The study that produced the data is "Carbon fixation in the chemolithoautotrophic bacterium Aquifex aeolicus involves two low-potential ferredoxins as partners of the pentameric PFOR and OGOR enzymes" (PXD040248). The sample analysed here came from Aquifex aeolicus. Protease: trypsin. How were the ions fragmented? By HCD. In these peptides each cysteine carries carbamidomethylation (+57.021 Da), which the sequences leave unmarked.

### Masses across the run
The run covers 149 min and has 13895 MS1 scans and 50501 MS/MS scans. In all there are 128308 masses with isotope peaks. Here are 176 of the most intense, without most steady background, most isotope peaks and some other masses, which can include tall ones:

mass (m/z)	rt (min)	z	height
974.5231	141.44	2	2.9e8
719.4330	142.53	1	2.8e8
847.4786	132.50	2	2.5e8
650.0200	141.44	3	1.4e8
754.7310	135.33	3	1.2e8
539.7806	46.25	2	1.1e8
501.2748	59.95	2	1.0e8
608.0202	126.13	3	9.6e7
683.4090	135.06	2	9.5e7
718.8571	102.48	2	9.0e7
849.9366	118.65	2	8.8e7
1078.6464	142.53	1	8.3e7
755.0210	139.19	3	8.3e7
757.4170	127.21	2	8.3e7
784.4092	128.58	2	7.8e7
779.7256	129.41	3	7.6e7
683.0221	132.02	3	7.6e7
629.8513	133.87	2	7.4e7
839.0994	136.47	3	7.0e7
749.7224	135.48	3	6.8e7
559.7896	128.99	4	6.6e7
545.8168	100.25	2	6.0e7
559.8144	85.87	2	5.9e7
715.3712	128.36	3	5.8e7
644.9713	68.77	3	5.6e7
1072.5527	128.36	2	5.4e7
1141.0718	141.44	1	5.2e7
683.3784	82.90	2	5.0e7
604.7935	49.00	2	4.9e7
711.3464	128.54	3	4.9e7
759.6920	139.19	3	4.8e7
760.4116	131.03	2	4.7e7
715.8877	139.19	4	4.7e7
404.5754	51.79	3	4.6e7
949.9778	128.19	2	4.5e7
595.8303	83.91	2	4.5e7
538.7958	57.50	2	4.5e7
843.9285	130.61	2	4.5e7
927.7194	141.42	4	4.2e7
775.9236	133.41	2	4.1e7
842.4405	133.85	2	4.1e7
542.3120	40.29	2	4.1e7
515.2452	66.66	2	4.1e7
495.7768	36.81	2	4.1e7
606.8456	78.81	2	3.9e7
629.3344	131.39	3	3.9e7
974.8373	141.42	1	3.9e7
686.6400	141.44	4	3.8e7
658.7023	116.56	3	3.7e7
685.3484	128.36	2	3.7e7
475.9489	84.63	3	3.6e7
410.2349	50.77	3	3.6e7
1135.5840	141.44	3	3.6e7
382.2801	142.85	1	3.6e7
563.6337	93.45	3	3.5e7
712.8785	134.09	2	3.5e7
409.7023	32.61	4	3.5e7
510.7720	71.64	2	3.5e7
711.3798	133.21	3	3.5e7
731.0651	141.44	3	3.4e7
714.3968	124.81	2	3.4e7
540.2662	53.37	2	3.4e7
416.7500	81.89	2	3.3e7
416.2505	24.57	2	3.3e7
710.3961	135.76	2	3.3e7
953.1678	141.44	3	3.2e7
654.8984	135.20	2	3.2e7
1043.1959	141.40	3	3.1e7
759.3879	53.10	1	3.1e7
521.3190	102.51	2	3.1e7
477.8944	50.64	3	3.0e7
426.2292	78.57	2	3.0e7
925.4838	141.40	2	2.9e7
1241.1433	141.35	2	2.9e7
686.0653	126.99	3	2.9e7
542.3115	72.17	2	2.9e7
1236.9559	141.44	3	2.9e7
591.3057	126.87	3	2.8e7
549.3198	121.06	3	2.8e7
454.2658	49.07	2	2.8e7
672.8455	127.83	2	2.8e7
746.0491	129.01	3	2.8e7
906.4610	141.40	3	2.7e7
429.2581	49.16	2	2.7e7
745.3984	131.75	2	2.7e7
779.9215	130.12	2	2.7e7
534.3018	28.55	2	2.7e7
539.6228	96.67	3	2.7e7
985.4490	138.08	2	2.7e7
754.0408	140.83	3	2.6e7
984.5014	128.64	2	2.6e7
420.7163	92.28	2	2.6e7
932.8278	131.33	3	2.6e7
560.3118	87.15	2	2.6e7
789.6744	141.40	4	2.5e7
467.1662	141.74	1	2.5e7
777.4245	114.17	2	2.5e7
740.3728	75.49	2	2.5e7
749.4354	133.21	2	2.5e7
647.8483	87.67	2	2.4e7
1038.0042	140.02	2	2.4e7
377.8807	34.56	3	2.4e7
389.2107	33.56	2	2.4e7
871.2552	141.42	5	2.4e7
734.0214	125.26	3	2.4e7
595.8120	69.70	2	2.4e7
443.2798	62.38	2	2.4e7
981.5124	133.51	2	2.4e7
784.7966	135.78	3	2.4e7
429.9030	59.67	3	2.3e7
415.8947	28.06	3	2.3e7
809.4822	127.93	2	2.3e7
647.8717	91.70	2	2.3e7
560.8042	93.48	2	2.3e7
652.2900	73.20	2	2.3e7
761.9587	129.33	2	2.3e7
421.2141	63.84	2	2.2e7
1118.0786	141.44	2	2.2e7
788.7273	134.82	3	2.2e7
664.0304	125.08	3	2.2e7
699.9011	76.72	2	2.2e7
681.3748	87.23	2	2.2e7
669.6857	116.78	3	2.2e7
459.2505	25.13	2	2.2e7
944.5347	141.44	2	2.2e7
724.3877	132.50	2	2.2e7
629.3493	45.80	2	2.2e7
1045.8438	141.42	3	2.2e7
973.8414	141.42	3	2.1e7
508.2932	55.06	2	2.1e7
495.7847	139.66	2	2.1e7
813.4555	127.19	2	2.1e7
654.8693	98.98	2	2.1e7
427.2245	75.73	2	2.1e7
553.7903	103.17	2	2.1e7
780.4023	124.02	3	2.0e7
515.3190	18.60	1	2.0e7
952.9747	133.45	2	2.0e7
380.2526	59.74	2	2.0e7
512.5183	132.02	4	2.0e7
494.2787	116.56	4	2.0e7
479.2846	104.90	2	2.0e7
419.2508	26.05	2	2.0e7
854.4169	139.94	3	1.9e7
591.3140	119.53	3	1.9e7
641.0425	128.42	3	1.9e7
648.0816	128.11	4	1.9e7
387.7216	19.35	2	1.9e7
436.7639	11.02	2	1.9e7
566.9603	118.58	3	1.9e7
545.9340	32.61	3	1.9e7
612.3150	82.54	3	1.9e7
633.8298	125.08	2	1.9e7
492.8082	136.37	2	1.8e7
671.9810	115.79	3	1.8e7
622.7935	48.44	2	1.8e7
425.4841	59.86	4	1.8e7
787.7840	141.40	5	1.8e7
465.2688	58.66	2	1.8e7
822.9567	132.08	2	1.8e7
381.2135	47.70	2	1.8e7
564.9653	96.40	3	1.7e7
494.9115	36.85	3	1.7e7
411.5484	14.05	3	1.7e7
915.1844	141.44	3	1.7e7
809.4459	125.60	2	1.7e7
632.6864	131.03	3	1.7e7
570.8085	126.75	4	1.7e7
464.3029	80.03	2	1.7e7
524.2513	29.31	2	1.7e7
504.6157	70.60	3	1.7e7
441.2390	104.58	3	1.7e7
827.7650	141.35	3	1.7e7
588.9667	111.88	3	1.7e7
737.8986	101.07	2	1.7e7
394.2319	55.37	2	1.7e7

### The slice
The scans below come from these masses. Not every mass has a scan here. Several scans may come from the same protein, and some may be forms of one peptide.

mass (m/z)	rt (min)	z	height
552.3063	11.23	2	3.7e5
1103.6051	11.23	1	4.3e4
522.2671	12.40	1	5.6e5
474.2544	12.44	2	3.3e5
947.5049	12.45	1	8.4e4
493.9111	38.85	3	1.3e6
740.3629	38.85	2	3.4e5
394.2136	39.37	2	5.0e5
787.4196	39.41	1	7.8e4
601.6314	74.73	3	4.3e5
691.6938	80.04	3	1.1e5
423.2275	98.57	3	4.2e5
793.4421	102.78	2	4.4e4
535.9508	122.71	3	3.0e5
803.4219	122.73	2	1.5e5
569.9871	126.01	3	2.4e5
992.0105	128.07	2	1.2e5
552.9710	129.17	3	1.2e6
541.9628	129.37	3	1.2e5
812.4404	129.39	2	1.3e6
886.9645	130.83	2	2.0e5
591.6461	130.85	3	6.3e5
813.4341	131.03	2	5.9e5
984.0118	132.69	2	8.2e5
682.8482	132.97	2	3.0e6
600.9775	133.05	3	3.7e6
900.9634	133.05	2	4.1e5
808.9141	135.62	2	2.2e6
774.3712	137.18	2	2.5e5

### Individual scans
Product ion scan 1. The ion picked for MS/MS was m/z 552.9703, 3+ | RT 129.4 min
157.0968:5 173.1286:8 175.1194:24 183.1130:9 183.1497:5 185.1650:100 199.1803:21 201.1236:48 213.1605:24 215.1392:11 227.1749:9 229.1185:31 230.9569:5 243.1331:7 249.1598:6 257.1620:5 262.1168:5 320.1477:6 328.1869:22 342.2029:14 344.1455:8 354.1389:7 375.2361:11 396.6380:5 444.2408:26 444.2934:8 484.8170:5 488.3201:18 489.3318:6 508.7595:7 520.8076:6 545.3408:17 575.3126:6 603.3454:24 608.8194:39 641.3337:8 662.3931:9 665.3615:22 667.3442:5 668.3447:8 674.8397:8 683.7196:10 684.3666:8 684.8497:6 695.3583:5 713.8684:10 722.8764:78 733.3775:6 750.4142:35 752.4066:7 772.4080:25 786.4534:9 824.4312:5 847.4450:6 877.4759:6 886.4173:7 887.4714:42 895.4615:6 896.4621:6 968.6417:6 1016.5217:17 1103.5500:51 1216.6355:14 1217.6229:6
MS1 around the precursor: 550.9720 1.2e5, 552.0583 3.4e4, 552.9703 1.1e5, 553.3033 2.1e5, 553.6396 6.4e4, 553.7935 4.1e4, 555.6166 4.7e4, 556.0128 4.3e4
Peak identities:
* 185.1650 = a2
* 722.8764 = y12^2+
* 1103.5500 = y9
* 201.1236 = internal-LS
* 887.4714 = y7
* 608.8194 = y10^2+
* 750.4142 = y6
* 229.1185 = internal-DL
* 444.2408 = y7^2+
* 772.4080 = y13^2+
* 175.1194 = y1
* 213.1605 = b2
* 603.3454 = y5
* 665.3615 = y11^2+
* 328.1869 = b3
* 199.1803 = internal-LL-28
* 488.3201 = y4
* 1016.5217 = y8
* 1216.6355 = y10
* 342.2029 = internal-DLL
* 375.2361 = y3
* 215.1392 = internal-IT
* 713.8684 = y12-18^2+
* 227.1749 = internal-LL
* 183.1130 = internal-LS-18
* 173.1286 = internal-LS-28
* 508.7595 = y8^2+
* 354.1389 = internal-SEH
* 257.1620 = y2-17
First choice: IVDLLSEHFDITVR (0.99)

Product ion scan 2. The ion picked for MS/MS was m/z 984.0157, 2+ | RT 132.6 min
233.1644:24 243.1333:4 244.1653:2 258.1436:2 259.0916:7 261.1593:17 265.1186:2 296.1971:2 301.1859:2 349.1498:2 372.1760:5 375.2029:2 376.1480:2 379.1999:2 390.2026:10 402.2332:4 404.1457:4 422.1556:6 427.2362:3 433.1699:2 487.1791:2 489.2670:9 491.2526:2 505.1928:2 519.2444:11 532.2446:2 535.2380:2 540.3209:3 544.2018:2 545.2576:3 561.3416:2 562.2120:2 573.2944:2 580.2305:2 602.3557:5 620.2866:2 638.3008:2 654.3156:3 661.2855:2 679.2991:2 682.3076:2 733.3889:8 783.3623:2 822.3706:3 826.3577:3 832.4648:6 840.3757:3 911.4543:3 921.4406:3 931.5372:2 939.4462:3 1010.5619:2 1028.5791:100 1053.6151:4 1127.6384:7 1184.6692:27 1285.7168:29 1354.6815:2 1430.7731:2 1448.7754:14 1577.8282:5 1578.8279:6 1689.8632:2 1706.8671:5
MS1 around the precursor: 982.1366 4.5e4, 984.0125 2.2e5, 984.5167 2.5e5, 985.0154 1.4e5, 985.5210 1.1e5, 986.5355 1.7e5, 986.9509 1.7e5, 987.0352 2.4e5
Peak identities:
* 1028.5791 = y10
* 1285.7168 = y13
* 1184.6692 = y12
* 233.1644 = a2
* 261.1593 = b2
* 1448.7754 = y14
* 519.2444 = b4
* 390.2026 = b3
* 489.2670 = y5
* 733.3889 = y7
* 259.0916 = internal-EE
* 1127.6384 = y11
* 1578.8279 = y15 13C
* 832.4648 = y8
* 422.1556 = internal-EEY
* 602.3557 = y6
* 1577.8282 = y15
* 1706.8671 = y16
* 372.1760 = internal-IEE
* 402.2332 = y4
* 404.1457 = internal-EEY-18
* 243.1333 = internal-IE
* 822.3706 = b7-18
* 840.3757 = b7
* 921.4406 = b8-18
* 654.3156 = a5
* 540.3209 = internal-PVVML
* 427.2362 = internal-PVVM
* 911.4543 = a8
* 939.4462 = b8
* 301.1859 = y3
* 265.1186 = internal-YT
* 1430.7731 = y14-18
* 491.2526 = a4
* 296.1971 = internal-VPV
* 931.5372 = y9
* 244.1653 = y2
* 682.3076 = b5
* 1010.5619 = y10-18
* 535.2380 = internal-IEEY
* 783.3623 = b6
* 258.1436 = internal-TGV
First choice: FIEEYTGVPVVMLSTGPK (0.99)

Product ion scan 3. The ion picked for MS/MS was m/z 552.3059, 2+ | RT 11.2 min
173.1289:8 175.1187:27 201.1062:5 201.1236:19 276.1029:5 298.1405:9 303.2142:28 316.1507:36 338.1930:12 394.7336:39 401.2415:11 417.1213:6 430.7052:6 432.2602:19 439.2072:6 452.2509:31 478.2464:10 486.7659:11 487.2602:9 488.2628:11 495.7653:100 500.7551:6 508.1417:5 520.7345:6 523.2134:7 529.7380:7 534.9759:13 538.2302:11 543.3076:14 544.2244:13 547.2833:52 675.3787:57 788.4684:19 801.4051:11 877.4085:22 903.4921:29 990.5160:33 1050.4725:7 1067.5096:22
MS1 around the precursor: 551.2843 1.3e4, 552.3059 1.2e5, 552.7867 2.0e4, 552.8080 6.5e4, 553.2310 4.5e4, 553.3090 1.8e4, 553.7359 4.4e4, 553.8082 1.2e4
Peak identities:
* 495.7653 = y8^2+
* 675.3787 = y5
* 547.2833 = y4
* 394.7336 = y6^2+
* 316.1507 = b3
* 990.5160 = y8
* 452.2509 = y7^2+
* 903.4921 = y7
* 303.2142 = y2
* 175.1187 = y1
* 788.4684 = y6
* 201.1236 = b2
* 432.2602 = y3
* 543.3076 = precursor-18^2+
* 338.1930 = y5^2+
* 486.7659 = y8-18^2+
* 801.4051 = b7
* 298.1405 = b3-18
* 173.1289 = a2
First choice: ISDLKDEKR (0.99)

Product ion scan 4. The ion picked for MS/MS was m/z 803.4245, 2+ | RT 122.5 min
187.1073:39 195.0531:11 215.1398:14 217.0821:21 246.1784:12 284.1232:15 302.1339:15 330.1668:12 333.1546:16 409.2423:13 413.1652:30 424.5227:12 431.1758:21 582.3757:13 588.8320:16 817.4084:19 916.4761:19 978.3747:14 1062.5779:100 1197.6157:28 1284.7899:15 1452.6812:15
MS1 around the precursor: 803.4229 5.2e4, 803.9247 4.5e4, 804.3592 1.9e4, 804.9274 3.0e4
Peak identities:
* 1062.5779 = y9
* 187.1073 = a2
* 413.1652 = b4-18
* 217.0821 = internal-SE
* 431.1758 = b4
* 302.1339 = b3
* 284.1232 = b3-18
* 409.2423 = y3
* 246.1784 = y2
* 330.1668 = internal-SEL
First choice: DVSELPKEALDYVK (0.90)

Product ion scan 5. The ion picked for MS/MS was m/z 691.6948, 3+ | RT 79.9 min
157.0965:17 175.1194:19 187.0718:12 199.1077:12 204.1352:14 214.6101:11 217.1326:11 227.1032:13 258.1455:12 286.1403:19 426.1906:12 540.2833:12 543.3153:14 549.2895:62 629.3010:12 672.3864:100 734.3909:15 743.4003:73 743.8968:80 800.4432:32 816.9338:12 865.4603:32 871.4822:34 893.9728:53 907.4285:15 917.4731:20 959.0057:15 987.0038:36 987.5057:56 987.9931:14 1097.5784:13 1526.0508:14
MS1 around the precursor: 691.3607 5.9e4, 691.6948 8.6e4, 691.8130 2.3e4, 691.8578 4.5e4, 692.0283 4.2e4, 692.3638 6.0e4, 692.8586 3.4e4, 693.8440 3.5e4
Peak identities:
* 743.8968 = y13^2+ 13C
* 743.4003 = y13^2+
* 987.5057 = y18^2+ 13C
* 893.9728 = y16^2+
* 987.0038 = y18^2+
* 865.4603 = y15^2+
* 917.4731 = y8
* 175.1194 = y1
* 286.1403 = b3
* 157.0965 = b2
* 734.3909 = y13-18^2+
* 258.1455 = a3
* 816.9338 = y14^2+
First choice: VGEGPFPTELKGEEGEKLR via the M+1 peak (0.90)

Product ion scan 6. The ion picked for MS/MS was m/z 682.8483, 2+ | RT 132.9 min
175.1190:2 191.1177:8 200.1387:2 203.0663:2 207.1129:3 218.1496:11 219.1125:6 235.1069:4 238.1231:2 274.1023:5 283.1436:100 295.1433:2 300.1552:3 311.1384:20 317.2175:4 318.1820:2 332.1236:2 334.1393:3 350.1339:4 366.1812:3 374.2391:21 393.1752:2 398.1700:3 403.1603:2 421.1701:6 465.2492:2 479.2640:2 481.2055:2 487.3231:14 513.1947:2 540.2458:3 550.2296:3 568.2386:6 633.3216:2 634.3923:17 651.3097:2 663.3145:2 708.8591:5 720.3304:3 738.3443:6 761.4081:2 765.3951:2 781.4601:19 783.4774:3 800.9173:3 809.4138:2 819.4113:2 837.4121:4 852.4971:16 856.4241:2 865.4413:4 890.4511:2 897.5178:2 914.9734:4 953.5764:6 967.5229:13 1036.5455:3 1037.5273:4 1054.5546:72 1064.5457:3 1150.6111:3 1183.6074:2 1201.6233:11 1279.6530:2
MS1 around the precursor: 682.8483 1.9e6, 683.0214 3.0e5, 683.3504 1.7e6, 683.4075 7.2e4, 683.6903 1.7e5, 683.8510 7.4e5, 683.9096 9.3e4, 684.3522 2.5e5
Peak identities:
* 283.1436 = a2
* 1054.5546 = y10
* 374.2391 = y4
* 311.1384 = b2
* 781.4601 = y7
* 634.3923 = y6
* 852.4971 = y8
* 487.3231 = y5
* 967.5229 = y9
* 1201.6233 = y11
* 218.1496 = y2
* 191.1177 = internal-AF-28
* 219.1125 = internal-AF
* 421.1701 = internal-FSDA
* 274.1023 = internal-SDA
* 317.2175 = y3
* 1037.5273 = y10-17
* 350.1339 = internal-FSD
* 235.1069 = internal-FS
* 1036.5455 = y10-18
* 366.1812 = internal-AFF
* 207.1129 = internal-FS-28
* 398.1700 = b3
* 334.1393 = internal-DAF
* 318.1820 = internal-FLG
* 332.1236 = internal-FSD-18
* 203.0663 = internal-SD
* 200.1387 = y2-18
* 481.2055 = internal-DAFF
* 465.2492 = internal-FFLG
* 295.1433 = internal-FF
* 479.2640 = internal-AFFL
* 1183.6074 = y11-18
* 513.1947 = b4
First choice: YFSDAFFLGVAK (0.99)

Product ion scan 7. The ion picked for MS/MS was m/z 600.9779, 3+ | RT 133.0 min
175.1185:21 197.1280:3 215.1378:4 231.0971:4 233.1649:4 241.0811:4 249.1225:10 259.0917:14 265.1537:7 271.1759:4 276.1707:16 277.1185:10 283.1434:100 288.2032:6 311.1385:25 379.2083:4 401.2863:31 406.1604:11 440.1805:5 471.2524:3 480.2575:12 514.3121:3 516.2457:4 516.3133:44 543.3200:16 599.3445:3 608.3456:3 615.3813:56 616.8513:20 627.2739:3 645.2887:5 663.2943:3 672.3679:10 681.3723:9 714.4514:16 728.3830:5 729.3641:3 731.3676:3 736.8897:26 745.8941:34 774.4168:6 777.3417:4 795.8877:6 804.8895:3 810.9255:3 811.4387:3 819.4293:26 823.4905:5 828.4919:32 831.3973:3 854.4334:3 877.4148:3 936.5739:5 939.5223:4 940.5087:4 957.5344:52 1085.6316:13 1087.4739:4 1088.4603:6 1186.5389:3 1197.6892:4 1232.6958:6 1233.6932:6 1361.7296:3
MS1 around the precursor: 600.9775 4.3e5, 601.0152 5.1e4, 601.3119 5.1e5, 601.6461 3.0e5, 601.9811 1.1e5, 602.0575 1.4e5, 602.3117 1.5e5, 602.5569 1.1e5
Peak identities:
* 283.1434 = a2
* 615.3813 = y5
* 957.5344 = y8
* 516.3133 = y4
* 745.8941 = y12^2+
* 828.4919 = y7
* 401.2863 = y3
* 736.8897 = y12-18^2+
* 819.4293 = y13^2+
* 311.1385 = b2
* 175.1185 = y1
* 616.8513 = y10^2+
* 543.3200 = y9^2+
* 276.1707 = internal-FK
* 714.4514 = y6
* 259.0917 = internal-EE
* 1085.6316 = y9
* 406.1604 = internal-FEE
* 672.3679 = y11-18^2+
* 249.1225 = internal-FE-28
* 277.1185 = internal-FE
* 681.3723 = y11^2+
* 1233.6932 = y10 13C
* 288.2032 = y2
* 1232.6958 = y10
* 440.1805 = b3
* 939.5223 = y8-18
* 241.0811 = internal-EE-18
* 231.0971 = internal-EE-28
* 1087.4739 = b8
* 940.5087 = y8-17
* 271.1759 = y2-17
* 471.2524 = internal-KENV
* 1361.7296 = y11
* 1186.5389 = b9
First choice: YFEEFKENVVDLLR (0.99)

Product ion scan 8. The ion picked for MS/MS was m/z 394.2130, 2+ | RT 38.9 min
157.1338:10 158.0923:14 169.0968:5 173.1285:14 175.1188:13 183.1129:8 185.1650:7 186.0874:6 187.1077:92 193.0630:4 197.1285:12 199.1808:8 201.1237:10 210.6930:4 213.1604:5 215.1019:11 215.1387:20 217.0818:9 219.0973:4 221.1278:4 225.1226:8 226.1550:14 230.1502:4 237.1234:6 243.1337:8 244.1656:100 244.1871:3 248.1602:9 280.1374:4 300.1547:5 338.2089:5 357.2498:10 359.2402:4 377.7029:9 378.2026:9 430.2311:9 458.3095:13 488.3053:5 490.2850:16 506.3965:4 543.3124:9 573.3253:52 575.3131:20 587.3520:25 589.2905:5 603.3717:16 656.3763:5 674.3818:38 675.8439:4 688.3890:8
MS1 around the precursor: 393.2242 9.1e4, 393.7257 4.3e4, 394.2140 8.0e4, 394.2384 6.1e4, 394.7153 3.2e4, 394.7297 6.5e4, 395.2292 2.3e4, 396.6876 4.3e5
Peak identities:
* 244.1656 = y2
* 187.1077 = a2
* 573.3253 = y5
* 226.1550 = y2-18
* 215.1019 = b2
* 357.2498 = y3
First choice: DVSELPK (0.85)

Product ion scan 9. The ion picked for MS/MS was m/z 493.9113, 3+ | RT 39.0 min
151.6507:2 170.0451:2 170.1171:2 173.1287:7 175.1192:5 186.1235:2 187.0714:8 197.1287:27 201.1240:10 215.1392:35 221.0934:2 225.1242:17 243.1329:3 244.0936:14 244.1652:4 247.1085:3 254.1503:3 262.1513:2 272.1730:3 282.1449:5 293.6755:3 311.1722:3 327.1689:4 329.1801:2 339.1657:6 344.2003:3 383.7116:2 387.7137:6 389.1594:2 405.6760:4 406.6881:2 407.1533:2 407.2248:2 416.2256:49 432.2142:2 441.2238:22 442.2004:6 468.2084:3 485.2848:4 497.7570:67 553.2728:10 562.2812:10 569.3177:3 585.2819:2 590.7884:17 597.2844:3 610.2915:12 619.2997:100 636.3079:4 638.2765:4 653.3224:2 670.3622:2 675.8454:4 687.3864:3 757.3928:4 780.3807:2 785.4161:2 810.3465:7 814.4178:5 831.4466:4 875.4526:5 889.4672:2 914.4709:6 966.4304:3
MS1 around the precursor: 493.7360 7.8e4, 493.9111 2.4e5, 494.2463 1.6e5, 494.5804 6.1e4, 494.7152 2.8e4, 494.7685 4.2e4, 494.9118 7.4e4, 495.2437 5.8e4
Peak identities:
* 619.2997 = y12^2+
* 497.7570 = y9^2+
* 416.2256 = y8^2+
* 215.1392 = a2
* 590.7884 = y11^2+
* 225.1242 = b2-18
* 244.0936 = internal-GGE
* 610.2915 = y12-18^2+
* 553.2728 = y10-18^2+
* 562.2812 = y10^2+
* 187.0714 = internal-GE
* 387.7137 = y7^2+
* 339.1657 = b4-18
* 175.1192 = y1
* 282.1449 = b3-18
* 814.4178 = y8-17
* 485.2848 = y4
* 757.3928 = y7-17
* 675.8454 = y13^2+
* 831.4466 = y8
* 344.2003 = y6^2+
* 272.1730 = y2
* 243.1329 = b2
* 687.3864 = y6
* 569.3177 = y5-17
* 468.2084 = b5-18
* 293.6755 = y5^2+
* 670.3622 = y6-17
* 407.2248 = y8-18^2+
* 407.1533 = internal-GGEY
* 221.0934 = internal-YG
First choice: ELGGEYGSTTGRPR (0.99)

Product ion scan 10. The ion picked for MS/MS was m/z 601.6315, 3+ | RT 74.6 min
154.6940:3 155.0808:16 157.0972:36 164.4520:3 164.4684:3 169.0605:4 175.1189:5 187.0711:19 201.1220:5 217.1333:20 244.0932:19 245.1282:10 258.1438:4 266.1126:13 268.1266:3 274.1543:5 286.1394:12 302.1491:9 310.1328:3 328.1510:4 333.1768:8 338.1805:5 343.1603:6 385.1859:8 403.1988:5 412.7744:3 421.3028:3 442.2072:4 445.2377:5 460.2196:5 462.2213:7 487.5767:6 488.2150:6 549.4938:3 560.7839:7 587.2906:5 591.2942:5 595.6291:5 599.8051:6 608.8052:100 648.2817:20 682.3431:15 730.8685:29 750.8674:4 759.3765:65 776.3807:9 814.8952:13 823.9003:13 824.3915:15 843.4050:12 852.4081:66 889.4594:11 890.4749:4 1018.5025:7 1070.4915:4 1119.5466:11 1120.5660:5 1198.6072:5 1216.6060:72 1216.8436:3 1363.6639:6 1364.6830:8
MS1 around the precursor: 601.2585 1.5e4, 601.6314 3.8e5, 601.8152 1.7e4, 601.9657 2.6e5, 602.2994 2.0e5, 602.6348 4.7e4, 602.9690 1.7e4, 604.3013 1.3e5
Peak identities:
* 608.8052 = y11^2+
* 1216.6060 = y11
* 852.4081 = y16^2+
* 759.3765 = y14^2+
* 157.0972 = b2
* 730.8685 = y13^2+
* 217.1333 = internal-PF-28
* 648.2817 = y6
* 244.0932 = internal-GEG
* 187.0711 = internal-GE
* 155.0808 = internal-GP
* 682.3431 = y12^2+
* 823.9003 = y15^2+
* 814.8952 = y15-18^2+
* 843.4050 = y16-18^2+
* 286.1394 = b3
* 1119.5466 = y10
* 889.4594 = y8
* 245.1282 = internal-PF
* 776.3807 = y7
* 302.1491 = internal-GPF
* 333.1768 = y3
* 462.2213 = y4
* 1018.5025 = y9
* 1363.6639 = y12
* 343.1603 = b4
* 599.8051 = y11-18^2+
* 1198.6072 = y11-18
* 595.6291 = precursor-18^3+
* 445.2377 = y8^2+
* 587.2906 = b6
* 258.1438 = a3
* 328.1510 = internal-PTE
* 750.8674 = y14-17^2+
* 169.0605 = internal-GE-18
* 268.1266 = b3-18
First choice: VGEGPFPTELKGEEGEK (0.99)

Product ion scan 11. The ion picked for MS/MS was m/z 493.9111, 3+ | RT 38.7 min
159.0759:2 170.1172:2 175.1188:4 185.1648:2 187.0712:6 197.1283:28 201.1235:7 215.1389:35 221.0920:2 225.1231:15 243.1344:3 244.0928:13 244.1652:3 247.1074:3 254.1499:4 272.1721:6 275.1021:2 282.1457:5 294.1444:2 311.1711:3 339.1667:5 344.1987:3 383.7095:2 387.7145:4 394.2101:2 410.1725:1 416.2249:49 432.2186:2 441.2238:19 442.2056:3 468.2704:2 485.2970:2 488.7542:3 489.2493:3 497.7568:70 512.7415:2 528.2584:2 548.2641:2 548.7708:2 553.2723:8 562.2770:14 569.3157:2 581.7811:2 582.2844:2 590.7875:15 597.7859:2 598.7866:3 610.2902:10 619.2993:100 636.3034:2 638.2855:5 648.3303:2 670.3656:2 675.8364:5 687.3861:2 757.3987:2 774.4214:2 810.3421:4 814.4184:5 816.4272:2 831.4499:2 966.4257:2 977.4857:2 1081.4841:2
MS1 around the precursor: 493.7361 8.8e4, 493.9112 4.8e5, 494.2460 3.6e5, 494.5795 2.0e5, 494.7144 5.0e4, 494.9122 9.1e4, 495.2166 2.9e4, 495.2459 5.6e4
Same precursor as scan 9 and at about the same time. The peaks in common include scan 9's y7^2+, y8, y8^2+, y9^2+, y10^2+, y11^2+, y12^2+ and y13^2+.
Peak identities:
* 619.2993 = y12^2+
* 497.7568 = y9^2+
* 416.2249 = y8^2+
* 215.1389 = a2
* 225.1231 = b2-18
* 590.7875 = y11^2+
* 562.2770 = y10^2+
* 244.0928 = internal-GGE
* 610.2902 = y12-18^2+
* 553.2723 = y10-18^2+
* 187.0712 = internal-GE
* 272.1721 = y2
* 814.4184 = y8-17
* 282.1457 = b3-18
* 675.8364 = y13^2+
* 339.1667 = b4-18
* 387.7145 = y7^2+
* 175.1188 = y1
* 344.1987 = y6^2+
* 488.7542 = y9-18^2+
* 243.1344 = b2
* 489.2493 = y9-17^2+
* 468.2704 = y4-17
* 569.3157 = y5-17
* 757.3987 = y7-17
* 831.4499 = y8
* 582.2844 = y11-18^2+ 13C
* 977.4857 = y9-17
* 159.0759 = internal-TG
* 581.7811 = y11-18^2+
* 687.3861 = y6
* 485.2970 = y4
* 670.3656 = y6-17
* 774.4214 = y7
* 221.0920 = internal-YG
First choice: ELGGEYGSTTGRPR (0.99)

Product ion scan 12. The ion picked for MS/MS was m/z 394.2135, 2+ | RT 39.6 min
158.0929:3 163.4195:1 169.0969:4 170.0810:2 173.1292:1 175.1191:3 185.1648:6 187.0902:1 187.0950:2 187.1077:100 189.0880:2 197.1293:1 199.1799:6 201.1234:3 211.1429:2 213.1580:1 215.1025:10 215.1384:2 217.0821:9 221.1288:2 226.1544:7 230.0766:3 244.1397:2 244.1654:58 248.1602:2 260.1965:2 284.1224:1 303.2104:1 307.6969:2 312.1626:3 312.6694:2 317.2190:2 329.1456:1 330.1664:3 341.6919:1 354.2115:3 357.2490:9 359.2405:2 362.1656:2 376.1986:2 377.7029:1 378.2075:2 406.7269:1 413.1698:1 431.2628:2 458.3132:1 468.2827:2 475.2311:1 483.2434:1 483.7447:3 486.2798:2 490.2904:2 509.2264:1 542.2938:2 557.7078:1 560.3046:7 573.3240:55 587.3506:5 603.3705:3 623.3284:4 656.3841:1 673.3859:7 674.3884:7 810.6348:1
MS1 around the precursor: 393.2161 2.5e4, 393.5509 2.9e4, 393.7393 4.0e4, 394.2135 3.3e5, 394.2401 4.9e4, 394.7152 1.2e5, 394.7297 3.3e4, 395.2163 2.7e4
The same precursor as scan 8. Recurring here: scan 8's b2, y2, y3 and y5.
Peak identities:
* 187.1077 = a2
* 244.1654 = y2
* 573.3240 = y5
* 215.1025 = b2
* 217.0821 = internal-SE
* 357.2490 = y3
* 226.1544 = y2-18
* 330.1664 = internal-SEL
* 189.0880 = internal-SE-28
* 468.2827 = y4-18
* 211.1429 = internal-LP
* 284.1224 = b3-18
* 413.1698 = b4-18
First choice: DVSELPK (0.60)

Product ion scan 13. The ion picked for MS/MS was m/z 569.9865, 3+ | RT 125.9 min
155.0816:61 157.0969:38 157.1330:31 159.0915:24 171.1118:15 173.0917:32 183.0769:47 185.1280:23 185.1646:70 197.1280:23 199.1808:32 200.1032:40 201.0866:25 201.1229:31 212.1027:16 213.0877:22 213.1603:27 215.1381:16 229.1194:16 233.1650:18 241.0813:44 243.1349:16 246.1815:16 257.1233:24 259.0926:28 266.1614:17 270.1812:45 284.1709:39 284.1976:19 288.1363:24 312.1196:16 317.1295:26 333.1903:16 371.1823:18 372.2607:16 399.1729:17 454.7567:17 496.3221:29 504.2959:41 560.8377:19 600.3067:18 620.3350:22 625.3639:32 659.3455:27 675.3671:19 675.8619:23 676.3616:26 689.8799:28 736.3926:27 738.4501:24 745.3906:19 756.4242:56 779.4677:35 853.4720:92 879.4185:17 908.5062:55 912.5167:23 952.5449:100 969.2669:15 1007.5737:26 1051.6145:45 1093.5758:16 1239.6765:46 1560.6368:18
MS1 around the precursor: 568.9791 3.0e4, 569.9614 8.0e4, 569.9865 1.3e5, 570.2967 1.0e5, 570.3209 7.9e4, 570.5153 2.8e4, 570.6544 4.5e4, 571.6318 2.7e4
Peak identities:
* 952.5449 = y8
* 853.4720 = y7
* 1239.6765 = y11
* 270.1812 = b3
* 1051.6145 = y9
* 284.1709 = y2
* 157.0969 = b2
* 625.3639 = y5
* 496.3221 = y4
* 317.1295 = internal-QGM
* 676.3616 = y12-17^2+ 13C
* 738.4501 = y6
* 288.1363 = internal-GMV
* 257.1233 = internal-AQG
* 675.8619 = y12-17^2+
* 620.3350 = y11^2+
* 284.1976 = internal-VIA
* 675.3671 = y12-18^2+
* 266.1614 = y2-18
First choice: GVIAQGMVVDLEVLHK (0.99)

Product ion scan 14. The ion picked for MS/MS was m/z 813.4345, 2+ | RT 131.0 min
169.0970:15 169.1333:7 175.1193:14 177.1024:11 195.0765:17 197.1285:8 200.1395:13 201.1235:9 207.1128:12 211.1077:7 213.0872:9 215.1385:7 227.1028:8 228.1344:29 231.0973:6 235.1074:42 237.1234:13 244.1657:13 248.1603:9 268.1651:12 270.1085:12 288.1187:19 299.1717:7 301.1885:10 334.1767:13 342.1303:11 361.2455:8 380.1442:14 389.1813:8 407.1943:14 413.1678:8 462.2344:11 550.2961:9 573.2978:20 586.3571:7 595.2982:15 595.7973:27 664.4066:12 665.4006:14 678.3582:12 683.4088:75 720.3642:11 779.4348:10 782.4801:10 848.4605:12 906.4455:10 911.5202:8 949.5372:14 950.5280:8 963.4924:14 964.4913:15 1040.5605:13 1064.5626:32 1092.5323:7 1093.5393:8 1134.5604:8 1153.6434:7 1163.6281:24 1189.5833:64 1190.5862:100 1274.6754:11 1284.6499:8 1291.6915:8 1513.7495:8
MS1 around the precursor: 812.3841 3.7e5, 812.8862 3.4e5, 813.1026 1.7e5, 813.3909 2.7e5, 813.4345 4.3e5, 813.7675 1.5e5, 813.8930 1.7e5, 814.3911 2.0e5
Peak identities:
* 235.1074 = b2
* 1064.5626 = y10
* 1163.6281 = y11
* 949.5372 = y9
* 334.1767 = b3
* 207.1128 = a2
* 664.4066 = y6
* 462.2344 = b4
* 1274.6754 = y12-17
* 779.4348 = y7
* 248.1603 = y2
* 1291.6915 = y12
* 361.2455 = y3
* 299.1717 = internal-AVQ
First choice: YAVQVN[Deamidated]GLDGFVITK via the M+1 peak (0.85)

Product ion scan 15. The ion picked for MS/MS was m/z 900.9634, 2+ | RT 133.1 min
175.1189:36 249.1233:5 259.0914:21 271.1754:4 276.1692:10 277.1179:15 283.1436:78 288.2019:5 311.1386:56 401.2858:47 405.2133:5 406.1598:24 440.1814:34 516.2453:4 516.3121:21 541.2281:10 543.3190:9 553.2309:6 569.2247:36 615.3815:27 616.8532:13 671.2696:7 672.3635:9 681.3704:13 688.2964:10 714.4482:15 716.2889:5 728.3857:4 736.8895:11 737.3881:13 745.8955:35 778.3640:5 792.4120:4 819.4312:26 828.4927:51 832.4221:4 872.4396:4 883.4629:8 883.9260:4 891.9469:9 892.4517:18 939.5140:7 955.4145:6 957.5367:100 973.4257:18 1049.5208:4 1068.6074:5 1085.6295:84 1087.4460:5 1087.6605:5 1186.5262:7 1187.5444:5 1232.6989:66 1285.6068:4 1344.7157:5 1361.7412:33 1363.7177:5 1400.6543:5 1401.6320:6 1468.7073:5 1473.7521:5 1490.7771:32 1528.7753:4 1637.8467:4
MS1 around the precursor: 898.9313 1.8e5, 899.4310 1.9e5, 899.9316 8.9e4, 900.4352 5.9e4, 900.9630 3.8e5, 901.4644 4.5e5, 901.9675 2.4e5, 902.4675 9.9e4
Same neutral mass as scan 7, in a different charge state and at about the same time. The peaks in common include scan 7's y9, y9^2+, y10, y10^2+, y11, y11^2+, y12^2+ and y13^2+.
Peak identities:
* 957.5367 = y8
* 1085.6295 = y9
* 283.1436 = a2
* 1232.6989 = y10
* 311.1386 = b2
* 828.4927 = y7
* 401.2858 = y3
* 569.2247 = b4
* 175.1189 = y1
* 745.8955 = y12^2+
* 440.1814 = b3
* 1361.7412 = y11
* 1490.7771 = y12
* 615.3815 = y5
* 819.4312 = y13^2+
* 406.1598 = internal-FEE
* 516.3121 = y4
* 259.0914 = internal-EE
* 973.4257 = b7
* 892.4517 = precursor-17^2+
* 714.4482 = y6
* 277.1179 = internal-FE
* 681.3704 = y11^2+
* 616.8532 = y10^2+
* 737.3881 = y12-17^2+
* 736.8895 = y12-18^2+
* 541.2281 = a4
* 688.2964 = a5
* 276.1692 = internal-FK
* 672.3635 = y11-18^2+
* 543.3190 = y9^2+
* 891.9469 = precursor-18^2+
* 939.5140 = y8-18
* 1186.5262 = b9
* 955.4145 = b7-18
* 553.2309 = internal-FEEF
* 405.2133 = internal-EFK
* 249.1233 = internal-FE-28
* 1344.7157 = y11-17
* 288.2019 = y2
* 1068.6074 = y9-17
* 716.2889 = b5
* 1473.7521 = y12-17
* 271.1754 = y2-17
* 1285.6068 = b10
* 1637.8467 = y13
First choice: YFEEFKENVVDLLR (0.99)

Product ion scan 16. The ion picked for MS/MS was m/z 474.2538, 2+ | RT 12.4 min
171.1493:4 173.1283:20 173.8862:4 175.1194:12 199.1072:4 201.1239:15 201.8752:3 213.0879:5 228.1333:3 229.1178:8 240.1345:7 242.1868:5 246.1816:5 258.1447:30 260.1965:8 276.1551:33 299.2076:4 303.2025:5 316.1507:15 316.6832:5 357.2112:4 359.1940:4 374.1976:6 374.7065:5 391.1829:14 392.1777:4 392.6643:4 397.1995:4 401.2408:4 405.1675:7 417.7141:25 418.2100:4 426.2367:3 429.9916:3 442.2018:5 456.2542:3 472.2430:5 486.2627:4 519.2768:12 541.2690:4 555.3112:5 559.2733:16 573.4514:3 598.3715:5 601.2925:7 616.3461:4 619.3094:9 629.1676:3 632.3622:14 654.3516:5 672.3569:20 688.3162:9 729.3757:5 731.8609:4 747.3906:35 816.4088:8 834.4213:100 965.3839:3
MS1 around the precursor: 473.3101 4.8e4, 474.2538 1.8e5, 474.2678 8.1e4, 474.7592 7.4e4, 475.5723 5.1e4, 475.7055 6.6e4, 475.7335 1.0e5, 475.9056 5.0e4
Compared with scan 3, the neutral mass is about 156.10 Da lighter. Shared peaks include scan 3's b2 and b3. Shifted by that mass, divided by the ion's charge: scan 3's y3 to 276.1551 (y2 here), y4 to 391.1829 (y3 here), y5 to 519.2768 (y4 here), y6 to 632.3622 (y5 here), y6^2+ to 316.6832 (y5^2+ here).
Peak identities:
* 834.4213 = y7
* 747.3906 = y6
* 276.1551 = y2
* 258.1447 = y2-18
* 417.7141 = y7^2+
* 173.1283 = a2
* 672.3569 = b6
* 316.1507 = b3
* 201.1239 = b2
* 632.3622 = y5
* 391.1829 = y3
* 519.2768 = y4
* 816.4088 = y7-18
* 229.1178 = internal-DL
* 374.1976 = y6^2+
* 654.3516 = b6-18
* 242.1868 = internal-LK
* 729.3757 = y6-18
* 472.2430 = internal-DLKD
* 316.6832 = y5^2+
* 357.2112 = internal-DLK
First choice: ISDLKDEK (0.99)

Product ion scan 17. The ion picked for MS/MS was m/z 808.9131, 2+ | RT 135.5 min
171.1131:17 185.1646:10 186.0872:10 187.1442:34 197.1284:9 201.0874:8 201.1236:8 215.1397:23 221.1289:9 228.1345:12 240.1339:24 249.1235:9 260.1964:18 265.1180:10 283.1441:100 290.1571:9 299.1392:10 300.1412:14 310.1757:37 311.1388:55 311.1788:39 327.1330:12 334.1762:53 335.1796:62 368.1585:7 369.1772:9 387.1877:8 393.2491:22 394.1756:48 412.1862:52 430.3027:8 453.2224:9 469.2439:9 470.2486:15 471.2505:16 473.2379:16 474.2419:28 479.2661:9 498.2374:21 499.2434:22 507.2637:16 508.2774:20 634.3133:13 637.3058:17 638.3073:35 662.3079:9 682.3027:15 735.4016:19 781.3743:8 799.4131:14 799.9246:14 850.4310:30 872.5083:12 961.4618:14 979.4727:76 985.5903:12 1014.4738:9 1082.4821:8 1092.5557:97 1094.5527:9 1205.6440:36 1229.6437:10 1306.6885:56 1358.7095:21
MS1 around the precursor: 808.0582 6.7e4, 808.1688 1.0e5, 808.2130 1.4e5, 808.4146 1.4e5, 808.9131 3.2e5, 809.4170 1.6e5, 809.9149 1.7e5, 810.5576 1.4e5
Peak identities:
* 283.1441 = a2
* 1092.5557 = y9
* 979.4727 = y8
* 1306.6885 = y11
* 311.1388 = b2
* 412.1862 = b3
* 394.1756 = b3-18
* 1205.6440 = y10
* 187.1442 = internal-TL-28
* 850.4310 = y7
* 215.1397 = internal-TL
* 393.2491 = y3
* 508.2774 = y4
* 735.4016 = y6
* 507.2637 = b4-18
* 961.4618 = y8-18
* 228.1345 = internal-NL
* 265.1180 = internal-YT
* 197.1284 = internal-TL-18
First choice: FYTLLEDNLDFVK (0.99)

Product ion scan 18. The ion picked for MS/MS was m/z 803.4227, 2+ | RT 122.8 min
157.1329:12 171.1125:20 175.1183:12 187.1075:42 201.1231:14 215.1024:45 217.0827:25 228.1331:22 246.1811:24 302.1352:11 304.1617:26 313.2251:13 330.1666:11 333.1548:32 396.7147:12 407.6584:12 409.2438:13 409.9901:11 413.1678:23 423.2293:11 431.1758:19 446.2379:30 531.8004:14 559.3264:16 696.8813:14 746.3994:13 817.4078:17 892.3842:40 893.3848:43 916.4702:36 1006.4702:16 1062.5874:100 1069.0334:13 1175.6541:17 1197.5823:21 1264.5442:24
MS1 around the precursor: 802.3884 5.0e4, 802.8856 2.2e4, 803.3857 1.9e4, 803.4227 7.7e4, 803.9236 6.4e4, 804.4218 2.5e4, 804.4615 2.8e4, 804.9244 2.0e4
The same precursor as scan 4 and at about the same time. The peaks in common include scan 4's b3, b4, y2, y3 and y9.
Peak identities:
* 1062.5874 = y9
* 215.1024 = b2
* 187.1075 = a2
* 246.1811 = y2
* 413.1678 = b4-18
* 1197.5823 = b11
* 431.1758 = b4
* 1175.6541 = y10
* 531.8004 = y9^2+
* 409.2438 = y3
* 330.1666 = internal-SEL
* 302.1352 = b3
First choice: DVSELPKEALDYVK (0.90)

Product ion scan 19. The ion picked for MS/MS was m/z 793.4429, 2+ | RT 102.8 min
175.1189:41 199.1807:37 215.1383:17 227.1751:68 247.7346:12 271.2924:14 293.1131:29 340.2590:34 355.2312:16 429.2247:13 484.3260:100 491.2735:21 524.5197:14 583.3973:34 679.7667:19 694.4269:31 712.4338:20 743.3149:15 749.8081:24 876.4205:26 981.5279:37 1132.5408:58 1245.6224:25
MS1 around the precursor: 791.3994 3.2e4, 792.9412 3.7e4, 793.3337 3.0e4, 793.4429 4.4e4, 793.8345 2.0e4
Peak identities:
* 227.1751 = b2
* 1132.5408 = y11
* 199.1807 = a2
* 340.2590 = b3
* 876.4205 = y8
* 1245.6224 = y12
* 355.2312 = internal-ILGA
First choice: LIILGAQWGDEGKGK via the M+1 peak (0.90)

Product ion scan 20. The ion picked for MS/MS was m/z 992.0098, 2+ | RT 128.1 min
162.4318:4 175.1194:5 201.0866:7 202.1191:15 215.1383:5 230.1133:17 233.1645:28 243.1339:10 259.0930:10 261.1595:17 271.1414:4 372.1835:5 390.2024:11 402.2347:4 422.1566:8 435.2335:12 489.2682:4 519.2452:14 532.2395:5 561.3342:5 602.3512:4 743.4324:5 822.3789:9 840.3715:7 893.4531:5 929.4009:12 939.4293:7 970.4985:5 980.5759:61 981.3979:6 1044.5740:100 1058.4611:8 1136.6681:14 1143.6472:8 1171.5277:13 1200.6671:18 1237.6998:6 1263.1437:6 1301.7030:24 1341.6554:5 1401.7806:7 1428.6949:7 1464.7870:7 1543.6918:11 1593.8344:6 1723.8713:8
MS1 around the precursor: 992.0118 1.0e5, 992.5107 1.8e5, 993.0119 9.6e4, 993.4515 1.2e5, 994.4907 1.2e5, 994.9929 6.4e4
Compared with scan 2, the neutral mass is about 15.99 Da heavier. The peaks in common include that scan's b2, b3, b4, b7, y4, y5 and y6. Moved by the same mass: that scan's y10 to 1044.5740, y11 to 1143.6472, y12 to 1200.6671, y13 to 1301.7030, y14 to 1464.7870.
Peak identities:
* 1044.5740 = y10
* 980.5759 = y10-64
* 233.1645 = a2
* 1301.7030 = y13
* 1200.6671 = y12
* 261.1595 = b2
* 1136.6681 = y12-64
* 519.2452 = b4
* 390.2024 = b3
* 243.1339 = internal-IE
* 259.0930 = internal-EE
* 822.3789 = b7-18
* 1143.6472 = y11
* 422.1566 = internal-EEY
* 1464.7870 = y14
* 840.3715 = b7
* 1593.8344 = y15
* 215.1383 = internal-IE-28
* 602.3512 = y6
* 402.2347 = y4
* 489.2682 = y5
First choice: FIEEYTGVPVVM[Oxidation]LSTGPK (0.99)

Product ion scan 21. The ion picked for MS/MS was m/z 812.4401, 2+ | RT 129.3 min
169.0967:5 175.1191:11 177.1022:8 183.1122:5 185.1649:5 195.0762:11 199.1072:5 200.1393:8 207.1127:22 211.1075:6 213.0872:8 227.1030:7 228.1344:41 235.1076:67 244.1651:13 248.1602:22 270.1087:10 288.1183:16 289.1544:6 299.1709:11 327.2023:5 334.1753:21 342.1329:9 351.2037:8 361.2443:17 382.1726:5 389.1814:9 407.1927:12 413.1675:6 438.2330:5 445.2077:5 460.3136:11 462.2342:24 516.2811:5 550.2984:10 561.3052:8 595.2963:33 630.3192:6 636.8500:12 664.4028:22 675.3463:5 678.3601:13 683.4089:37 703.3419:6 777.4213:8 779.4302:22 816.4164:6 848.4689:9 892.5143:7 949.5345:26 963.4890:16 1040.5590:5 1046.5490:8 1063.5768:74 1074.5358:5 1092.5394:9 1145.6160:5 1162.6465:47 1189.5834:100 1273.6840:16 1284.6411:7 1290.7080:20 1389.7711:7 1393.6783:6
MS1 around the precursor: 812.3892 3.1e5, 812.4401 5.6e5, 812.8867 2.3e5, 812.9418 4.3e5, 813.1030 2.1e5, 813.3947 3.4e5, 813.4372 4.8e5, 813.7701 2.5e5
Peak identities:
* 1063.5768 = y10
* 235.1076 = b2
* 1162.6465 = y11
* 228.1344 = internal-VQ
* 949.5345 = y9
* 462.2342 = b4
* 248.1602 = y2
* 207.1127 = a2
* 779.4302 = y7
* 664.4028 = y6
* 334.1753 = b3
* 1290.7080 = y12
* 361.2443 = y3
* 1273.6840 = y12-17
* 636.8500 = y12-18^2+
* 460.3136 = y4
* 299.1709 = internal-AVQ
* 1046.5490 = y10-17
* 200.1393 = internal-VQ-28
* 561.3052 = b5
* 1389.7711 = y13
* 892.5143 = y8
* 327.2023 = internal-VQV
* 445.2077 = b4-17
* 675.3463 = b6
* 1145.6160 = y11-17
First choice: YAVQVNGLDGFVITK (0.99)
Apparently also in the isolation window: ETGFPEDAVQFIDR (2+, m/z 812.39): y1 175.1191, b3 288.1183, y4 550.2984, y5 678.3601, y6 777.4213, y8 963.4890, y10 1189.5834, y12 1393.6783

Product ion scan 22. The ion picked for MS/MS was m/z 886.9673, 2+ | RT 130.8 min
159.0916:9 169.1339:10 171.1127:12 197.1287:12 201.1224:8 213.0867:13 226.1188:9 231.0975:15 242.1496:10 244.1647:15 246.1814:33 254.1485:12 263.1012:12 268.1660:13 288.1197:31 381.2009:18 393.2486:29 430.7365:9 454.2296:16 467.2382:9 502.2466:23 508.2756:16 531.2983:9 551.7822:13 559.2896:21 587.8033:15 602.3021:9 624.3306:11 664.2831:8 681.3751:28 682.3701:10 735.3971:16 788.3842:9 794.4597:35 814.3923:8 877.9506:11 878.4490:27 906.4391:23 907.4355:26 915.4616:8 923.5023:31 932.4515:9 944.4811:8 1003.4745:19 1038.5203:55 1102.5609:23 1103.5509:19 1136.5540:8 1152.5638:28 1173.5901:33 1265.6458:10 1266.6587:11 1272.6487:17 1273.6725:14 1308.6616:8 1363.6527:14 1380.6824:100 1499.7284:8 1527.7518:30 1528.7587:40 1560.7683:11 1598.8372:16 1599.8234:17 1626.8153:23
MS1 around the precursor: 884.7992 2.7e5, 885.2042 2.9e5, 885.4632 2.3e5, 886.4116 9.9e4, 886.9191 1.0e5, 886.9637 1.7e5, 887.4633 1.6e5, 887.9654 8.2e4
Against scan 17, this peptide measures about 156.11 Da heavier. The peaks in common include that scan's y3, y4 and y6. Shifted by that mass: that scan's b2 to 467.2382 (b3 here).
Peak identities:
* 1380.6824 = b11
* 1038.5203 = b8
* 1528.7587 = b12 13C
* 794.4597 = b6
* 246.1814 = y2
* 923.5023 = b7
* 1527.7518 = b12
* 393.2486 = y3
* 681.3751 = b5
* 1152.5638 = b9
* 878.4490 = precursor-17^2+
* 1626.8153 = b13
* 1599.8234 = y13-17
* 1598.8372 = y13-18
* 508.2756 = y4
* 735.3971 = y6
* 1363.6527 = b11-17
* 263.1012 = internal-DF
* 624.3306 = b10-18^2+
* 1266.6587 = b10 13C
* 877.9506 = precursor-18^2+
* 1265.6458 = b10
* 467.2382 = b3
First choice: RFYTLLEDNLDFVK (0.99)

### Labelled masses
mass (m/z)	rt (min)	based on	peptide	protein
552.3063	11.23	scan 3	ISDLKDEKR	purA
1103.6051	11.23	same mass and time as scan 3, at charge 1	ISDLKDEKR	purA
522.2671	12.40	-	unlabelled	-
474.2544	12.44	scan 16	ISDLKDEK	purA
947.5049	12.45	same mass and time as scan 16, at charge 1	ISDLKDEK	purA
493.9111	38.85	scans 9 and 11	ELGGEYGSTTGRPR	purA
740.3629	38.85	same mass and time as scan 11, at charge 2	ELGGEYGSTTGRPR	purA
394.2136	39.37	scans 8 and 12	DVSELPK	purA
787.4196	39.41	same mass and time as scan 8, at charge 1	DVSELPK	purA
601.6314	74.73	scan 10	VGEGPFPTELKGEEGEK	purA
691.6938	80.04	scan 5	VGEGPFPTELKGEEGEKLR via the M+1 peak	purA
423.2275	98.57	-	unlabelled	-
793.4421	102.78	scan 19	LIILGAQWGDEGKGK via the M+1 peak	purA
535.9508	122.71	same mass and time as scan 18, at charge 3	DVSELPKEALDYVK	purA
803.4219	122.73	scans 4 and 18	DVSELPKEALDYVK	purA
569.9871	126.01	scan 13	GVIAQGMVVDLEVLHK	purA
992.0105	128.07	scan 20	FIEEYTGVPVVM[Oxidation]LSTGPK	purA
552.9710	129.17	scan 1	IVDLLSEHFDITVR	purA
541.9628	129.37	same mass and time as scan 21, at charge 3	YAVQVNGLDGFVITK	purA
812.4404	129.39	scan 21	YAVQVNGLDGFVITK	purA
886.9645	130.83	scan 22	RFYTLLEDNLDFVK	purA
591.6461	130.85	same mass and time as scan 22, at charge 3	RFYTLLEDNLDFVK	purA
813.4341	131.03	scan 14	YAVQVN[Deamidated]GLDGFVITK via the M+1 peak	purA
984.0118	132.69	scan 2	FIEEYTGVPVVMLSTGPK	purA
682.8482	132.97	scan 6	YFSDAFFLGVAK	purA
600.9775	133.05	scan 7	YFEEFKENVVDLLR	purA
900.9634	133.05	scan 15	YFEEFKENVVDLLR	purA
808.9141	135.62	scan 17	FYTLLEDNLDFVK	purA
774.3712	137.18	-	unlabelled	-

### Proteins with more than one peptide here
- Scans 1, 2, 3, 4, 5, 6, 7, 8, 9, 10, 11, 13, 14, 15, 16, 17, 18, 19, 20, 21 and 22: 16 peptides of Adenylosuccinate synthetase (purA, O67321). These scans cover residues 4-32, 66-81, 145-166, 191-204, 253-264, 270-302, 314-328 and 383-414 of its 432 residues. Scan 12 may belong here too.